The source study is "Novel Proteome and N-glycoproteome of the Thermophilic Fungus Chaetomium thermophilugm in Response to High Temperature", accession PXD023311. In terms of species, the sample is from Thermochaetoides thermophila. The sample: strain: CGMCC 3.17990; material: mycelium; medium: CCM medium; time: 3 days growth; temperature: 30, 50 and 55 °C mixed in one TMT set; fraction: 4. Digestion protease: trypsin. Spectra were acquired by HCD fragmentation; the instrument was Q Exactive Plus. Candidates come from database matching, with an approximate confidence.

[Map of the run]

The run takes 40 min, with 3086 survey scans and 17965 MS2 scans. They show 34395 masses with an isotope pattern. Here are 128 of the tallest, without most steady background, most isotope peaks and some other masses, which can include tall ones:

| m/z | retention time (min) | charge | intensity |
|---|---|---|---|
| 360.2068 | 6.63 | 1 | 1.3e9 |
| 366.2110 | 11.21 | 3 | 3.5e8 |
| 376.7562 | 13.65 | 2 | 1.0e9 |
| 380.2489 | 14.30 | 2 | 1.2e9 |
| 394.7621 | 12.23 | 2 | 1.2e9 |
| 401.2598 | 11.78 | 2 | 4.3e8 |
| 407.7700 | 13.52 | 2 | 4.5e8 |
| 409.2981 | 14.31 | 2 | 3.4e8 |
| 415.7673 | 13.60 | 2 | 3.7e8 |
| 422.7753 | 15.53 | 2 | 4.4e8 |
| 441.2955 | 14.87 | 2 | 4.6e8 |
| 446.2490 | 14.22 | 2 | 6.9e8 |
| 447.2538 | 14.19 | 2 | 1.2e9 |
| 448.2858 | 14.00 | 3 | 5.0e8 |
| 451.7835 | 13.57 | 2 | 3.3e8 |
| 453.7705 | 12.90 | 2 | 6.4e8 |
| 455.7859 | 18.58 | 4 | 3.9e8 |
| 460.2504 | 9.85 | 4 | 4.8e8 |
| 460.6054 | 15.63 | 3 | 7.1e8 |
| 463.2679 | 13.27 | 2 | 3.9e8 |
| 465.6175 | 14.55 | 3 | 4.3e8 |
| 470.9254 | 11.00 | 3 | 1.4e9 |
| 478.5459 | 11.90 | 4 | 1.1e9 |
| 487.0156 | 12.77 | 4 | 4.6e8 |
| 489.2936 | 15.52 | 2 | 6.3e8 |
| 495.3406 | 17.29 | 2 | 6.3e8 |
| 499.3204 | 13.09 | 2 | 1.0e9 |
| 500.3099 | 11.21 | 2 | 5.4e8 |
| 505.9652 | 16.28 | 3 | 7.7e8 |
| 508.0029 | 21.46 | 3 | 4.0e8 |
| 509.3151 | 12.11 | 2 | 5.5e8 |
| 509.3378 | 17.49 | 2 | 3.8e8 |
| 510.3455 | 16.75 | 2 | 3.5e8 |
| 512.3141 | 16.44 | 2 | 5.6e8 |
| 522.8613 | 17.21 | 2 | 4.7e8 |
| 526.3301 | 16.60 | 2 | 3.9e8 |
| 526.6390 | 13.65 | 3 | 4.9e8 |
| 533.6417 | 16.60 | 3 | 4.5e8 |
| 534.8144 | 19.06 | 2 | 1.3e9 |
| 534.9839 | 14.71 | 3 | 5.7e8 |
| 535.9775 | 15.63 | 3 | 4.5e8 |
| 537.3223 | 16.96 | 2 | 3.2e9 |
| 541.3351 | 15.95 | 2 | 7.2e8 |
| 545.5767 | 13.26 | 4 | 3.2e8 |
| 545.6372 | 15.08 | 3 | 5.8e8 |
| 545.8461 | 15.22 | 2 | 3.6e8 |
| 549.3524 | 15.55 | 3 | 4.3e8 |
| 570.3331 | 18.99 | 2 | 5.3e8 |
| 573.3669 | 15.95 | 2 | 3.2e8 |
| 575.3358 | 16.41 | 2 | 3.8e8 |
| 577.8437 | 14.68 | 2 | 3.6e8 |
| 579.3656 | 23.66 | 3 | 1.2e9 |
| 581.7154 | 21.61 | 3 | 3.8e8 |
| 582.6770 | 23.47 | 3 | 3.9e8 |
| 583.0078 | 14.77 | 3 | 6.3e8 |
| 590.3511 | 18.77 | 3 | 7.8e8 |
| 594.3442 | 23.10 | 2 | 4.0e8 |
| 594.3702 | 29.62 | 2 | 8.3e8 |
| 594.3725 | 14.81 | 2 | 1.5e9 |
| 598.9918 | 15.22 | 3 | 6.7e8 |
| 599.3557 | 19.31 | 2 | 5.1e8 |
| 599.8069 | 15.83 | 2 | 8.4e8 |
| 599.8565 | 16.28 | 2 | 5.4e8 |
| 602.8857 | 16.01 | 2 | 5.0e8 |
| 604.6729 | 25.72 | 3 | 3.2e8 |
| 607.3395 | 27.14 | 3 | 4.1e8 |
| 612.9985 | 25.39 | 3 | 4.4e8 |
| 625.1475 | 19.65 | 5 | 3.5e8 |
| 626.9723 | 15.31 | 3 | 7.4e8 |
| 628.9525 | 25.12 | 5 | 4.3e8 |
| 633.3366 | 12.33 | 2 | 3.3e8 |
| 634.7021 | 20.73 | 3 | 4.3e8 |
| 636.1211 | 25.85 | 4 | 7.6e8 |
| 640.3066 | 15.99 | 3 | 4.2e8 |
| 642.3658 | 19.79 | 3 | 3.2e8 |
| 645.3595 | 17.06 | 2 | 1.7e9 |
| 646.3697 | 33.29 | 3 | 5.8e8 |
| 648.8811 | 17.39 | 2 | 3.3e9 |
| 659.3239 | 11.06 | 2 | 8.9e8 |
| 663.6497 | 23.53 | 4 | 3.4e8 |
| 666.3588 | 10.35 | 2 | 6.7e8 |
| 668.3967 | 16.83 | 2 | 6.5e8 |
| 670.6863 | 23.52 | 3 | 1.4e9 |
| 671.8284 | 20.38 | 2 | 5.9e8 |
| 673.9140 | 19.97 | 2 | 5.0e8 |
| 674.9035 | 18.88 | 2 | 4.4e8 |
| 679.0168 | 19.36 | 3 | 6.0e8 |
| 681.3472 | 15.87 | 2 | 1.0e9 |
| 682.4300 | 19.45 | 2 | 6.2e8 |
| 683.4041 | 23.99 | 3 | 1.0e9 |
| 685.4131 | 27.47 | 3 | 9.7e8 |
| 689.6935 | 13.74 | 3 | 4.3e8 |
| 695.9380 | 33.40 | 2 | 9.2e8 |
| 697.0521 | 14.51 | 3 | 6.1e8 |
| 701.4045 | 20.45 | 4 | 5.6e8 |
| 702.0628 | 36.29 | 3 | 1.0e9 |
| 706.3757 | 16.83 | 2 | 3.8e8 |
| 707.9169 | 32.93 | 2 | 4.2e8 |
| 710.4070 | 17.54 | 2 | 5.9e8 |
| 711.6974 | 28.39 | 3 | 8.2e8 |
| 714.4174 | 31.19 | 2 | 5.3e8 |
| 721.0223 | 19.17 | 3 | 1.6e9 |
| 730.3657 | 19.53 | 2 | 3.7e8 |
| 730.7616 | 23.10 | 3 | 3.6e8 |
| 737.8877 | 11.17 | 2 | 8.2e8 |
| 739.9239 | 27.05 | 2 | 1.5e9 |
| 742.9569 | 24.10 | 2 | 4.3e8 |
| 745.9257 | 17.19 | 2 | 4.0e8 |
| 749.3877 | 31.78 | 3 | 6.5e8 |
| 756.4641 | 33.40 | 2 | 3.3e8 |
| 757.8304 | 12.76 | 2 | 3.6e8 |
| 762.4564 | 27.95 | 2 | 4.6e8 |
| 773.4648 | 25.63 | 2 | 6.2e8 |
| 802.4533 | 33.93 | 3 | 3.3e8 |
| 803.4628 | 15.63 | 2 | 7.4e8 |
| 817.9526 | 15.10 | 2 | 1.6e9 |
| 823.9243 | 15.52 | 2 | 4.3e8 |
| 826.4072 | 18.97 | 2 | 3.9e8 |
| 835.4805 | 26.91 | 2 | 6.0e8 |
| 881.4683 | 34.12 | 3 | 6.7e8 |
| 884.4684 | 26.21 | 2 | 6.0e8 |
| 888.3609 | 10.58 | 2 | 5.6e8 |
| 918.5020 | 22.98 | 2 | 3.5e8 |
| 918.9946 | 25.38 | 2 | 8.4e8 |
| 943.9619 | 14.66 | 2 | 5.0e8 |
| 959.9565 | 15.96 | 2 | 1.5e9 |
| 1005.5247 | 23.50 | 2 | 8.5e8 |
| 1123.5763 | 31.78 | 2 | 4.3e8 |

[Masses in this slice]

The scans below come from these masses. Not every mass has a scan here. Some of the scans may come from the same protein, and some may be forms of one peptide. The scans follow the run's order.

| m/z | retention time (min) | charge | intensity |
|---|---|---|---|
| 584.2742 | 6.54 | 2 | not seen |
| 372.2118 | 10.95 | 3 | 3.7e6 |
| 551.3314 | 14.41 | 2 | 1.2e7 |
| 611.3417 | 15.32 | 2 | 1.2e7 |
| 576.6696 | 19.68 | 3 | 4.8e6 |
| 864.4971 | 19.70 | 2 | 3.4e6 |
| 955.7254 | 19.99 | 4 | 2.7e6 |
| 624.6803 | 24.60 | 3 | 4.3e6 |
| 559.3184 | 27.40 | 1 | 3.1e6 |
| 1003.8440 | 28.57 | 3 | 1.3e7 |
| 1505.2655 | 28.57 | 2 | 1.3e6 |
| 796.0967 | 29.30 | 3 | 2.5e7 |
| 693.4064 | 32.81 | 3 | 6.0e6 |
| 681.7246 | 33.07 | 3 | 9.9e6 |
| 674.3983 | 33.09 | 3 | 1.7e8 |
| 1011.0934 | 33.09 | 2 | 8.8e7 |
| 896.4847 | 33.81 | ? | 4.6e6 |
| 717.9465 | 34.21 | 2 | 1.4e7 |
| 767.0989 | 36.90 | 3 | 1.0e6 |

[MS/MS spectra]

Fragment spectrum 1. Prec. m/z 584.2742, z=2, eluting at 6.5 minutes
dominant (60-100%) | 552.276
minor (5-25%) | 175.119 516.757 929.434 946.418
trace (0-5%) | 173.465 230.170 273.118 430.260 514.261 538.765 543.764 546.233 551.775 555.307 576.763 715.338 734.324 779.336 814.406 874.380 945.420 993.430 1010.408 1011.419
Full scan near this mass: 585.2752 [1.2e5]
Rank 1: (tmt)-GM(ox)NAC(cam)VDR 0.90
Protein: Beta-glucosidase cel3A (CTHT_0064940, G0SG40, Chaetomium thermophilum)
Ions assigned:
* 175.12 = y1
* 230.17 = cleaved tag
* 273.12 = y2-NH3
* 552.28 = precursor-CH4SO++
* 555.31 = b4-CH4SO
* 715.34 = b5-CH4SO
* 734.32 = y6
* 779.34 = b5
* 814.41 = b6-CH4SO
* 929.43 = b7-CH4SO
* 993.43 = b7

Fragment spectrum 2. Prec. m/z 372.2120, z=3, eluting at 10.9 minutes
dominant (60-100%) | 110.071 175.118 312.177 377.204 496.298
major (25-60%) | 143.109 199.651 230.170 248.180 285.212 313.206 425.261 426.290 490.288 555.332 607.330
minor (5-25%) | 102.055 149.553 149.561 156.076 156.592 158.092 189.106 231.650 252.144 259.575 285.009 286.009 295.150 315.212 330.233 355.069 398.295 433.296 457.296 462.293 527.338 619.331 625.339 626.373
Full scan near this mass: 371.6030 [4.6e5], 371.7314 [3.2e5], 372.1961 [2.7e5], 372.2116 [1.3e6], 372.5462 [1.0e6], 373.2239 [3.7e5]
Rank 1: (tmt)-M(ox)IEALHR 0.99
Protein: P-type Na(+) transporter (CTHT_0049790, G0SBC9, Chaetomium thermophilum)
Ions assigned:
* 102.06 = Imm-E
* 110.07 = Imm-H
* 156.59 = y2++
* 158.09 = y1-NH3
* 175.12 = y1
* 230.17 = cleaved tag
* 295.15 = y2-NH3
* 312.18 = y2
* 377.20 = b1
* 425.26 = y3
* 426.29 = b2-CH4SO
* 462.29 = a2
* 490.29 = b2
* 496.30 = y4
* 555.33 = b3-CH4SO
* 607.33 = y5-H2O
* 619.33 = b3
* 625.34 = y5
* 626.37 = b4-CH4SO

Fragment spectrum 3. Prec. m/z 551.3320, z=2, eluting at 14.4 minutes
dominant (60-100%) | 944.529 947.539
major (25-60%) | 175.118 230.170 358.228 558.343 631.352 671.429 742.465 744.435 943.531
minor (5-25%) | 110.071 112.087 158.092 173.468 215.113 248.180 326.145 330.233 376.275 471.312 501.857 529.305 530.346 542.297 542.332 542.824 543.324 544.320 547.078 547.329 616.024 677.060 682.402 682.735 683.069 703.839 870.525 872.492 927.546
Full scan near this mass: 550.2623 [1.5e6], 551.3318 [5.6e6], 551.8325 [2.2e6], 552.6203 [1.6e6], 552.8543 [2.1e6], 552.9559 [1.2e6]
Rank 1: (tmt)-QLSLAQGR 0.99
Protein: DNA mismatch repair protein HSM3 N-terminal domain-containing protein (CTHT_0032000, G0S4X4, Chaetomium thermophilum)
Ions assigned:
* 112.09 = Imm-R-NH3
* 158.09 = y1-NH3
* 175.12 = y1
* 215.11 = y2-NH3
* 230.17 = cleaved tag
* 330.23 = a1
* 358.23 = b1
* 471.31 = b2
* 530.35 = a3
* 542.33 = precursor-H2O++
* 542.82 = precursor-NH3++
* 543.32 = precursor-NH3++ M+1
* 544.32 = y5
* 558.34 = b3
* 631.35 = y6
* 671.43 = b4
* 742.47 = b5
* 744.44 = y7
* 870.53 = b6
* 927.55 = b7

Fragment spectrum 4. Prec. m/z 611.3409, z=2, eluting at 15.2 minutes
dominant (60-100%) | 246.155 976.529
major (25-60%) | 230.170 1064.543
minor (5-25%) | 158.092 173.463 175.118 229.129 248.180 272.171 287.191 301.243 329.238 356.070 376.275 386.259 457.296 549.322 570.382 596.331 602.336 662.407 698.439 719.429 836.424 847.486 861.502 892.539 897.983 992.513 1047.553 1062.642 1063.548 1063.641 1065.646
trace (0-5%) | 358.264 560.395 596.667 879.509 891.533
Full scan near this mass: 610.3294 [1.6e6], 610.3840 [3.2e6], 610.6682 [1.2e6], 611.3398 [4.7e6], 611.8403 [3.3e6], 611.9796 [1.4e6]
Rank 1: (tmt)-GVYLGQEAR 0.99
Protein: Beta-glucosidase cel3A (CTHT_0064940, G0SG40, Chaetomium thermophilum)
Ions assigned:
* 158.09 = y1-NH3
* 175.12 = y1
* 229.13 = y2-NH3
* 230.17 = cleaved tag
* 246.16 = y2
* 287.19 = b1
* 358.26 = a2
* 386.26 = b2
* 549.32 = b3
* 602.34 = precursor-H2O++
* 662.41 = b4
* 719.43 = b5
* 836.42 = y7
* 847.49 = b6
* 976.53 = b7

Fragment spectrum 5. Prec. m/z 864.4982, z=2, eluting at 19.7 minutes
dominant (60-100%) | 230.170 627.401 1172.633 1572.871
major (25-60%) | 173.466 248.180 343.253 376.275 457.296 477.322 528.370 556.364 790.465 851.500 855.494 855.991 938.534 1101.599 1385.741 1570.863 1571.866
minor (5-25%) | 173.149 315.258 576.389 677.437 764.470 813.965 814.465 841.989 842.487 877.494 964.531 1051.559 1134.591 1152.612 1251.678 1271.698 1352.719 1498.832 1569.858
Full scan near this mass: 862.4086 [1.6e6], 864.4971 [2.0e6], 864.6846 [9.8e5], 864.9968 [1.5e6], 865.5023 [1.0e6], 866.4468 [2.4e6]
Rank 1: (tmt)-LNVAYSSSTVTK(tmt) 0.99
Protein: P-type Na(+) transporter (CTHT_0049790, G0SBC9, Chaetomium thermophilum)
Ions assigned:
* 230.17 = cleaved tag
* 315.26 = a1
* 343.25 = b1
* 376.28 = y1
* 457.30 = b2
* 477.32 = y2
* 528.37 = a3
* 556.36 = b3
* 576.39 = y3
* 627.40 = b4
* 677.44 = y4
* 764.47 = y5
* 790.47 = b5
* 851.50 = y6
* 855.49 = precursor-H2O++
* 855.99 = precursor-NH3++
* 877.49 = b6
* 938.53 = y7
* 964.53 = b7
* 1051.56 = b8
* 1101.60 = y8
* 1134.59 = b9-H2O
* 1152.61 = b9
* 1172.63 = y9
* 1251.68 = b10
* 1271.70 = y10
* 1352.72 = b11
* 1385.74 = y11

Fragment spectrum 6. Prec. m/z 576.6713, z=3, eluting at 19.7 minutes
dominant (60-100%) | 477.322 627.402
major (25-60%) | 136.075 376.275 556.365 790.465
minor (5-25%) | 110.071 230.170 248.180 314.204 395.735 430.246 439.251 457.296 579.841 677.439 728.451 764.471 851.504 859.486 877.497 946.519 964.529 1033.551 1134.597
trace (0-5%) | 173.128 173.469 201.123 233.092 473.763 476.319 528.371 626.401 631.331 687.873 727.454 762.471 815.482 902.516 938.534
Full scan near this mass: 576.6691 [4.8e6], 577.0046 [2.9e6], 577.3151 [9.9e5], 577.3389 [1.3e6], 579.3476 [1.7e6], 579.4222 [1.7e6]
Same neutral mass as scan 5, at another charge and at about the same time. Shared peaks include scan 5's b6, b7, y1, y2, y4, y5, y6 and y7.
Rank 1: (tmt)-LNVAYSSSTVTK(tmt) 0.99
Protein: P-type Na(+) transporter (CTHT_0049790, G0SBC9, Chaetomium thermophilum)
Ions assigned:
* 136.08 = Imm-Y
* 173.13 = int(TV-CO)
* 201.12 = int(TV)
* 230.17 = cleaved tag
* 376.28 = y1
* 457.30 = b2
* 477.32 = y2
* 528.37 = a3
* 556.37 = b3
* 627.40 = b4
* 677.44 = y4
* 762.47 = a5
* 764.47 = y5
* 790.47 = b5
* 851.50 = y6
* 859.49 = b6-H2O
* 877.50 = b6
* 938.53 = y7
* 946.52 = b7-H2O
* 964.53 = b7
* 1033.55 = b8-H2O
* 1134.60 = b9-H2O

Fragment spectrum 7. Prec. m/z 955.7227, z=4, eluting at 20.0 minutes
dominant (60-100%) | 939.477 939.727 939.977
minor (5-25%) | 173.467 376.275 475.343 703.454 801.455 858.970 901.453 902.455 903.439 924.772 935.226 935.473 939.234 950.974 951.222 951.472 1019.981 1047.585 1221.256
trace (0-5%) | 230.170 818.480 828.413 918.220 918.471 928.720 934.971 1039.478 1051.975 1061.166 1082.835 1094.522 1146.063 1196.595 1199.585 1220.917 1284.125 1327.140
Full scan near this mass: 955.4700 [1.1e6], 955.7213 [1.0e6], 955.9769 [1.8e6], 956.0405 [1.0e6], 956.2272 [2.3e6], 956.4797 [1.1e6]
Rank 1: (tmt)-SK(tmt)SEM(ox)ESSSTGSWEDDRLGIDTQDEVVK(tmt) as its M+1 isotope 0.90
Protein: GST N-terminal domain-containing protein (CTHT_0051910, G0SDI5, Chaetomium thermophilum)
Ions assigned:
* 230.17 = cleaved tag
* 376.28 = y1
* 475.34 = y2
* 703.45 = y4
* 801.46 = y12++
* 818.48 = y5
* 858.97 = y13++
* 924.77 = b21+++
* 939.48 = precursor-CH4SO++++
* 939.73 = precursor-CH4SO++++ M+1
* 939.98 = precursor-CH4SO++++ M+2
* 950.97 = precursor-H2O++++
* 951.22 = precursor-NH3++++
* 951.47 = precursor-NH3++++ M+1
* 1039.48 = b24+++
* 1047.59 = y7
* 1051.98 = b15++
* 1146.06 = y18++
* 1196.60 = y19++
* 1327.14 = y22++

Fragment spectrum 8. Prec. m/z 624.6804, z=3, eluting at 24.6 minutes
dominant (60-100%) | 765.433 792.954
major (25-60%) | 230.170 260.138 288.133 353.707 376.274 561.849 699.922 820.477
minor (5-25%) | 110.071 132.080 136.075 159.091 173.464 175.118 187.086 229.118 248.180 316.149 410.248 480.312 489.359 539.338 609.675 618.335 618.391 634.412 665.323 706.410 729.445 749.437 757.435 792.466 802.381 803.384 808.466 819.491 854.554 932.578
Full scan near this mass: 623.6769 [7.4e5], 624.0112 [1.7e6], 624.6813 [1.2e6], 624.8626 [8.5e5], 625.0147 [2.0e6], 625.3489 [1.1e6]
Rank 1: TWADYLK(tmt)PEYK(tmt) 0.99
Protein: Cytochrome c oxidase subunit 4, mitochondrial (CTHT_0072400, G0SFW7, Chaetomium thermophilum)
Ions assigned:
* 136.08 = Imm-Y
* 159.09 = Imm-W
* 230.17 = cleaved tag
* 260.14 = a2
* 288.13 = b2
* 376.27 = y1
* 539.34 = y2
* 561.85 = y5++
* 618.39 = y6++
* 634.41 = int(YLK(tmt))
* 699.92 = y7++
* 749.44 = int(DYLK(tmt))
* 757.44 = y8++
* 765.43 = y4
* 792.95 = y9++

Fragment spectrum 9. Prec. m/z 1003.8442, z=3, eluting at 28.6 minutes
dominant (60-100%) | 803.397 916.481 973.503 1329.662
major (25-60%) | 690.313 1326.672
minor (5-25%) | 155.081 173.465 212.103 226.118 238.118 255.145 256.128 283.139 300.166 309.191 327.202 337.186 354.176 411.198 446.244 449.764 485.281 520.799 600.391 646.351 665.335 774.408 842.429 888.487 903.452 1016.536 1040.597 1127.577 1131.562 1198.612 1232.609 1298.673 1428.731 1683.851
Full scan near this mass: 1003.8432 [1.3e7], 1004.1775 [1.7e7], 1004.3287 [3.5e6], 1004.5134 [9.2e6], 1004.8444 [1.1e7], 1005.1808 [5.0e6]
Rank 1: (tmt)-TDEDLIGPGAQPGTVPTDLEQATGLER 0.99
Protein: Cytochrome c oxidase subunit 4, mitochondrial (CTHT_0072400, G0SFW7, Chaetomium thermophilum)
Ions assigned:
* 155.08 = int(GP)
* 212.10 = int(GPG)
* 226.12 = int(QP)
* 238.12 = int(PGT-H2O)
* 256.13 = int(PGT)
* 283.14 = int(QPG)
* 354.18 = int(PGAQ)
* 446.24 = b2
* 646.35 = y6
* 665.34 = y12++
* 690.31 = b4
* 774.41 = y7
* 803.40 = b5
* 842.43 = y16++
* 888.49 = a6
* 903.45 = y8
* 916.48 = b6
* 973.50 = b7
* 1016.54 = y9
* 1127.58 = b9
* 1131.56 = y10
* 1198.61 = b10
* 1232.61 = y11
* 1298.67 = a11
* 1326.67 = b11
* 1329.66 = y12
* 1428.73 = y13
* 1683.85 = y16

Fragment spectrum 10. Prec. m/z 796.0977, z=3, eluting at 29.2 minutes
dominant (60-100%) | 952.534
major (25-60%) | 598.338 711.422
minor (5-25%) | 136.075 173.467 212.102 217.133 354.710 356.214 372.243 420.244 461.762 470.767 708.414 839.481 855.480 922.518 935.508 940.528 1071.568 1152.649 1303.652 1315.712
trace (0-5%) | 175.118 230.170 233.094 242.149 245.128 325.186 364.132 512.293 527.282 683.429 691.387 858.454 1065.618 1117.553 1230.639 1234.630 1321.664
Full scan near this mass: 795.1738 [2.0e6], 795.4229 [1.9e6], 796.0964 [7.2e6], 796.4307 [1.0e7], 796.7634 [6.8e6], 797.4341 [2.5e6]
Rank 1: (tmt)-AAPEIQTMYSIPFPVSHIR 0.99
Protein: NADH-ubiquinone oxidoreductase B14 subunit-like protein (CTHT_0023140, G0S4Q3, Chaetomium thermophilum)
Ions assigned:
* 136.08 = Imm-Y
* 175.12 = y1
* 217.13 = int(PF-CO)
* 230.17 = cleaved tag
* 233.09 = int(TM)
* 242.15 = int(IQ)
* 245.13 = int(PF)
* 354.71 = y6++
* 372.24 = b2
* 512.29 = y4
* 598.34 = b4
* 683.43 = a5
* 691.39 = y6-NH3
* 708.41 = y6
* 711.42 = b5
* 839.48 = b6
* 855.48 = y7
* 922.52 = b7-H2O
* 935.51 = y8-NH3
* 940.53 = b7
* 952.53 = y8
* 1065.62 = y9
* 1071.57 = b8
* 1152.65 = y10
* 1234.63 = b9
* 1303.65 = b10-H2O
* 1315.71 = y11
* 1321.66 = b10

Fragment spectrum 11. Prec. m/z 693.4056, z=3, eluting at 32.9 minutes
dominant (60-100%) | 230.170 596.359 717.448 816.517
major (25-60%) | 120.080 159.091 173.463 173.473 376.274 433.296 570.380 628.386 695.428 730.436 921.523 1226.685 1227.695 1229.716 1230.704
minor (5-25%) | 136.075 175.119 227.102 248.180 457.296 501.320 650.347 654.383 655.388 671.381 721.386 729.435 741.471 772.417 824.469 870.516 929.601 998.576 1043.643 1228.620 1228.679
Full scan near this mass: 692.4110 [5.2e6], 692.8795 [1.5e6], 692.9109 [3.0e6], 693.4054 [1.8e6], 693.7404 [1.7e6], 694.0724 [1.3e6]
Rank 1: no confident match

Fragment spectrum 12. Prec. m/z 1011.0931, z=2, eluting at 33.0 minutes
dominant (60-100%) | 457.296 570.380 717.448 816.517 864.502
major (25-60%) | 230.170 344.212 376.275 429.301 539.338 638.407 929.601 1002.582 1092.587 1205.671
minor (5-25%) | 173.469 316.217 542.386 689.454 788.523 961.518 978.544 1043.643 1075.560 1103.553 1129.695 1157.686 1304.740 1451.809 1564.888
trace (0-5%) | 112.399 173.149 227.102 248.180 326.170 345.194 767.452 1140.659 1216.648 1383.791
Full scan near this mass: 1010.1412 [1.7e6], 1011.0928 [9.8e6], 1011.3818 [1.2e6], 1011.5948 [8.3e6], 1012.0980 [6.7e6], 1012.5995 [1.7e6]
Rank 1: (tmt)-NILFVINNPEVYK(tmt) 0.99
Protein: Nascent polypeptide-associated complex subunit alpha (CTHT_0014480, G0S1Q9, Chaetomium thermophilum)
Ions assigned:
* 227.10 = int(PE)
* 230.17 = cleaved tag
* 316.22 = a1
* 326.17 = int(PEV)
* 344.21 = b1
* 376.28 = y1
* 429.30 = a2
* 457.30 = b2
* 539.34 = y2
* 542.39 = a3
* 570.38 = b3
* 638.41 = y3
* 689.45 = a4
* 717.45 = b4
* 767.45 = y4
* 788.52 = a5
* 816.52 = b5
* 864.50 = y5
* 929.60 = b6
* 961.52 = y6-NH3
* 978.54 = y6
* 1002.58 = precursor-NH3++
* 1043.64 = b7
* 1075.56 = y7-NH3
* 1092.59 = y7
* 1129.70 = a8
* 1140.66 = b8-NH3
* 1157.69 = b8
* 1205.67 = y8
* 1304.74 = y9
* 1383.79 = b10
* 1451.81 = y10
* 1564.89 = y11

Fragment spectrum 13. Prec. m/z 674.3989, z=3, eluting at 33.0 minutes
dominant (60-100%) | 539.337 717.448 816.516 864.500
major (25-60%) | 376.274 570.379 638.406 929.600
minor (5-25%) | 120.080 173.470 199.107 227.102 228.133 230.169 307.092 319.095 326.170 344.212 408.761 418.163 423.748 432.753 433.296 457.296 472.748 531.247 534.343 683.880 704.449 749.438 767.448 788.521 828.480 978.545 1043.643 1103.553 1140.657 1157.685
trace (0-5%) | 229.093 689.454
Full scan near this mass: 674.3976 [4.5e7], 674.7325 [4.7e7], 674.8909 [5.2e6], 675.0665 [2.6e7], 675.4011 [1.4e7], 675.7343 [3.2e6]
Same neutral mass as scan 12, in a different charge state and at about the same time. Recurring here: that scan's b7, b8, y1, y2, y3, y4, y5 and y6.
Rank 1: (tmt)-NILFVINNPEVYK(tmt) 0.99
Protein: Nascent polypeptide-associated complex subunit alpha (CTHT_0014480, G0S1Q9, Chaetomium thermophilum)
Ions assigned:
* 120.08 = Imm-F
* 199.11 = int(PE-CO)
* 227.10 = int(PE)
* 228.13 = int(IN)
* 229.09 = int(NN)
* 230.17 = cleaved tag
* 326.17 = int(PEV)
* 344.21 = b1
* 376.27 = y1
* 423.75 = y5-H2O++
* 432.75 = y5++
* 457.30 = b2
* 539.34 = y2
* 570.38 = b3
* 638.41 = y3
* 689.45 = a4
* 717.45 = b4
* 749.44 = y4-H2O
* 767.45 = y4
* 788.52 = a5
* 816.52 = b5
* 864.50 = y5
* 929.60 = b6
* 978.55 = y6
* 1043.64 = b7
* 1140.66 = b8-NH3
* 1157.69 = b8

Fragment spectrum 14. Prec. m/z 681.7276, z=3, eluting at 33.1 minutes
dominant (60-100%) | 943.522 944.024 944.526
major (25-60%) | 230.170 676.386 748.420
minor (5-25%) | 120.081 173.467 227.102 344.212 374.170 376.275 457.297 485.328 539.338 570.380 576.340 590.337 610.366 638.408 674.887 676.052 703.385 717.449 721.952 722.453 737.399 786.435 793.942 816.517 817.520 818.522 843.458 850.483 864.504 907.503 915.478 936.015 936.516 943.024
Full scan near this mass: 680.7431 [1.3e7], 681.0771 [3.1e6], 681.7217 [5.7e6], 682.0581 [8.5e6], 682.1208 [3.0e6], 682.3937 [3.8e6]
Against scan 13, this peptide measures about 21.99 Da heavier. The peaks in common include scan 13's b1, b2, b3, b4, b5, y1, y2 and y3.
Rank 1: (tmt)-NILFVINNPEVYK(tmt), carrying a sodium ion in place of a proton (+21.982 Da) at an undetermined site 0.90
Protein: Nascent polypeptide-associated complex subunit alpha (CTHT_0014480, G0S1Q9, Chaetomium thermophilum)
Ions assigned:
* 120.08 = Imm-F
* 230.17 = cleaved tag
* 344.21 = b1
* 376.28 = y1
* 457.30 = b2
* 539.34 = y2
* 570.38 = b3
* 638.41 = y3
* 676.05 = precursor-NH3+++
* 676.39 = precursor-NH3+++ M+1
* 717.45 = b4
* 737.40 = y10++
* 793.94 = y11++
* 816.52 = b5
* 850.48 = y12++

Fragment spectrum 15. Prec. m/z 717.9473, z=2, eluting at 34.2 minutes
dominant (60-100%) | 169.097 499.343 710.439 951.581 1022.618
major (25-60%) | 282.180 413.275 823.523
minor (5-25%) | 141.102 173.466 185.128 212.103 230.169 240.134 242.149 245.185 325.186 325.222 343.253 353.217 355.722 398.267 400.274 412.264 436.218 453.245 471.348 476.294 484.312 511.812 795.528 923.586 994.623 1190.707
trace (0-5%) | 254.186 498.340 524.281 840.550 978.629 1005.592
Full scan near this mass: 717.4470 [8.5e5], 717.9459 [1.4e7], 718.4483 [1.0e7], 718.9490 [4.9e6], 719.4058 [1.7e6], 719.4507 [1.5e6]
Rank 1: (tmt)-IGVPNIQAPALL 0.99
Protein: Acyl-coenzyme A diphosphatase SCS3 (SCS3, G0S3N1, Chaetomium thermophilum)
Ions assigned:
* 141.10 = int(AP-CO)
* 169.10 = int(AP)
* 185.13 = int(AL)
* 212.10 = int(PN)
* 230.17 = cleaved tag
* 240.13 = int(APA)
* 242.15 = int(IQ)
* 245.19 = y2
* 282.18 = int(PAL)
* 325.19 = int(PNI)
* 343.25 = b1
* 353.22 = int(APAL)
* 400.27 = b2
* 413.28 = y4
* 453.25 = int(PNIQ)
* 471.35 = a3
* 484.31 = y5
* 499.34 = b3
* 524.28 = int(PNIQA)
* 710.44 = b5
* 795.53 = a6
* 823.52 = b6
* 923.59 = a7
* 951.58 = b7
* 994.62 = a8
* 1005.59 = b8-NH3
* 1022.62 = b8
* 1190.71 = b10

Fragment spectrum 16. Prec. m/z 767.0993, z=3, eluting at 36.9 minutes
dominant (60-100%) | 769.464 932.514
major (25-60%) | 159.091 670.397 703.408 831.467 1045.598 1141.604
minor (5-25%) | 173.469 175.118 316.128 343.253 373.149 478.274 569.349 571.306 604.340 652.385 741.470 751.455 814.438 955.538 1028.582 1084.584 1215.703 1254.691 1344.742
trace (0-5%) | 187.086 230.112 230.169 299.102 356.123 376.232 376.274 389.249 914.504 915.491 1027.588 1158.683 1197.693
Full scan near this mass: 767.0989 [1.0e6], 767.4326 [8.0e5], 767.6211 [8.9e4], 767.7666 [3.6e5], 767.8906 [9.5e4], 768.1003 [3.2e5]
Rank 1: (tmt)-LPETVWEGLLTQVNTTLR 0.99
Protein: BTB domain-containing protein (CTHT_0064460, G0SEP3, Chaetomium thermophilum)
Ions assigned:
* 159.09 = Imm-W
* 175.12 = y1
* 230.11 = int(TQ)
* 230.17 = cleaved tag
* 316.13 = int(WE)
* 343.25 = b1
* 373.15 = int(WEG)
* 389.25 = y3
* 569.35 = b3
* 604.34 = y5
* 652.39 = b4-H2O
* 670.40 = b4
* 703.41 = y6
* 741.47 = a5
* 751.46 = b5-H2O
* 769.46 = b5
* 814.44 = y7-NH3
* 831.47 = y7
* 914.50 = y8-H2O
* 915.49 = y8-NH3
* 932.51 = y8
* 955.54 = b6
* 1027.59 = y9-H2O
* 1028.58 = y9-H2O M+1
* 1045.60 = y9
* 1084.58 = b7
* 1141.60 = b8
* 1158.68 = y10
* 1197.69 = y11-H2O
* 1215.70 = y11
* 1254.69 = b9
* 1344.74 = y12

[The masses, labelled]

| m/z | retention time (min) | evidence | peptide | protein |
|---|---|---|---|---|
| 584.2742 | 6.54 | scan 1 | (tmt)-GM(ox)NAC(cam)VDR | Beta-glucosidase cel3A (G0SG40) |
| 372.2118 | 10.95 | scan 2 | (tmt)-M(ox)IEALHR | P-type Na(+) transporter (G0SBC9) |
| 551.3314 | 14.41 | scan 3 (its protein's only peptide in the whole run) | (tmt)-QLSLAQGR | DNA mismatch repair protein HSM3 N-terminal domain-containing protein (G0S4X4) (rests on one peptide) |
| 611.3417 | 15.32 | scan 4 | (tmt)-GVYLGQEAR | Beta-glucosidase cel3A (G0SG40) |
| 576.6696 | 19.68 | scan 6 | (tmt)-LNVAYSSSTVTK(tmt) | P-type Na(+) transporter (G0SBC9) |
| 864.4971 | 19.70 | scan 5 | (tmt)-LNVAYSSSTVTK(tmt) | P-type Na(+) transporter (G0SBC9) |
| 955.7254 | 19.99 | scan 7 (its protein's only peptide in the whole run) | (tmt)-SK(tmt)SEM(ox)ESSSTGSWEDDRLGIDTQDEVVK(tmt) as its M+1 isotope | GST N-terminal domain-containing protein (G0SDI5) (rests on one peptide) |
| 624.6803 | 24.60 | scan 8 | TWADYLK(tmt)PEYK(tmt) | Cytochrome c oxidase subunit 4, mitochondrial (G0SFW7) |
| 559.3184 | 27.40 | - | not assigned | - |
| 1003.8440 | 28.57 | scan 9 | (tmt)-TDEDLIGPGAQPGTVPTDLEQATGLER | Cytochrome c oxidase subunit 4, mitochondrial (G0SFW7) |
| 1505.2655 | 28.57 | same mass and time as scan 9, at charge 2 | (tmt)-TDEDLIGPGAQPGTVPTDLEQATGLER | Cytochrome c oxidase subunit 4, mitochondrial (G0SFW7) |
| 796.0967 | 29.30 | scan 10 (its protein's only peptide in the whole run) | (tmt)-AAPEIQTMYSIPFPVSHIR | NADH-ubiquinone oxidoreductase B14 subunit-like protein (G0S4Q3) (rests on one peptide) |
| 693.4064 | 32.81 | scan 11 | not assigned | - |
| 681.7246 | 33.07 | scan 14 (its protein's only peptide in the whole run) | (tmt)-NILFVINNPEVYK(tmt) plus a sodium ion in place of a proton (+21.982 Da), site not determined | Nascent polypeptide-associated complex subunit alpha (G0S1Q9) (rests on one peptide) |
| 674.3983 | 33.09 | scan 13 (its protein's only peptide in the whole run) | (tmt)-NILFVINNPEVYK(tmt) | Nascent polypeptide-associated complex subunit alpha (G0S1Q9) (rests on one peptide) |
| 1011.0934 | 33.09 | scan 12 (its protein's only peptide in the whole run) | (tmt)-NILFVINNPEVYK(tmt) | Nascent polypeptide-associated complex subunit alpha (G0S1Q9) (rests on one peptide) |
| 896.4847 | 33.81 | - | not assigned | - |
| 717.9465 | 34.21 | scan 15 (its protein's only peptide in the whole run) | (tmt)-IGVPNIQAPALL | SCS3 (rests on one peptide) |
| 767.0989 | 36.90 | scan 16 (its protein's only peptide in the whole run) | (tmt)-LPETVWEGLLTQVNTTLR | BTB domain-containing protein (G0SEP3) (rests on one peptide) |

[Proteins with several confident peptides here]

- Scans 1 and 4: 2 peptides of Beta-glucosidase cel3A (CTHT_0064940, G0SG40, Chaetomium thermophilum). These scans cover residues 121-129 and 387-394 of its 734 residues.
- Scans 2, 5 and 6: 2 peptides of P-type Na(+) transporter (CTHT_0049790, G0SBC9, Chaetomium thermophilum). These scans cover residues 214-225 and 733-739 of its 1100 residues.
- Scans 8 and 9: 2 peptides of Cytochrome c oxidase subunit 4, mitochondrial (CTHT_0072400, G0SFW7, Chaetomium thermophilum). These scans cover residues 47-73 and 174-184 of its 186 residues.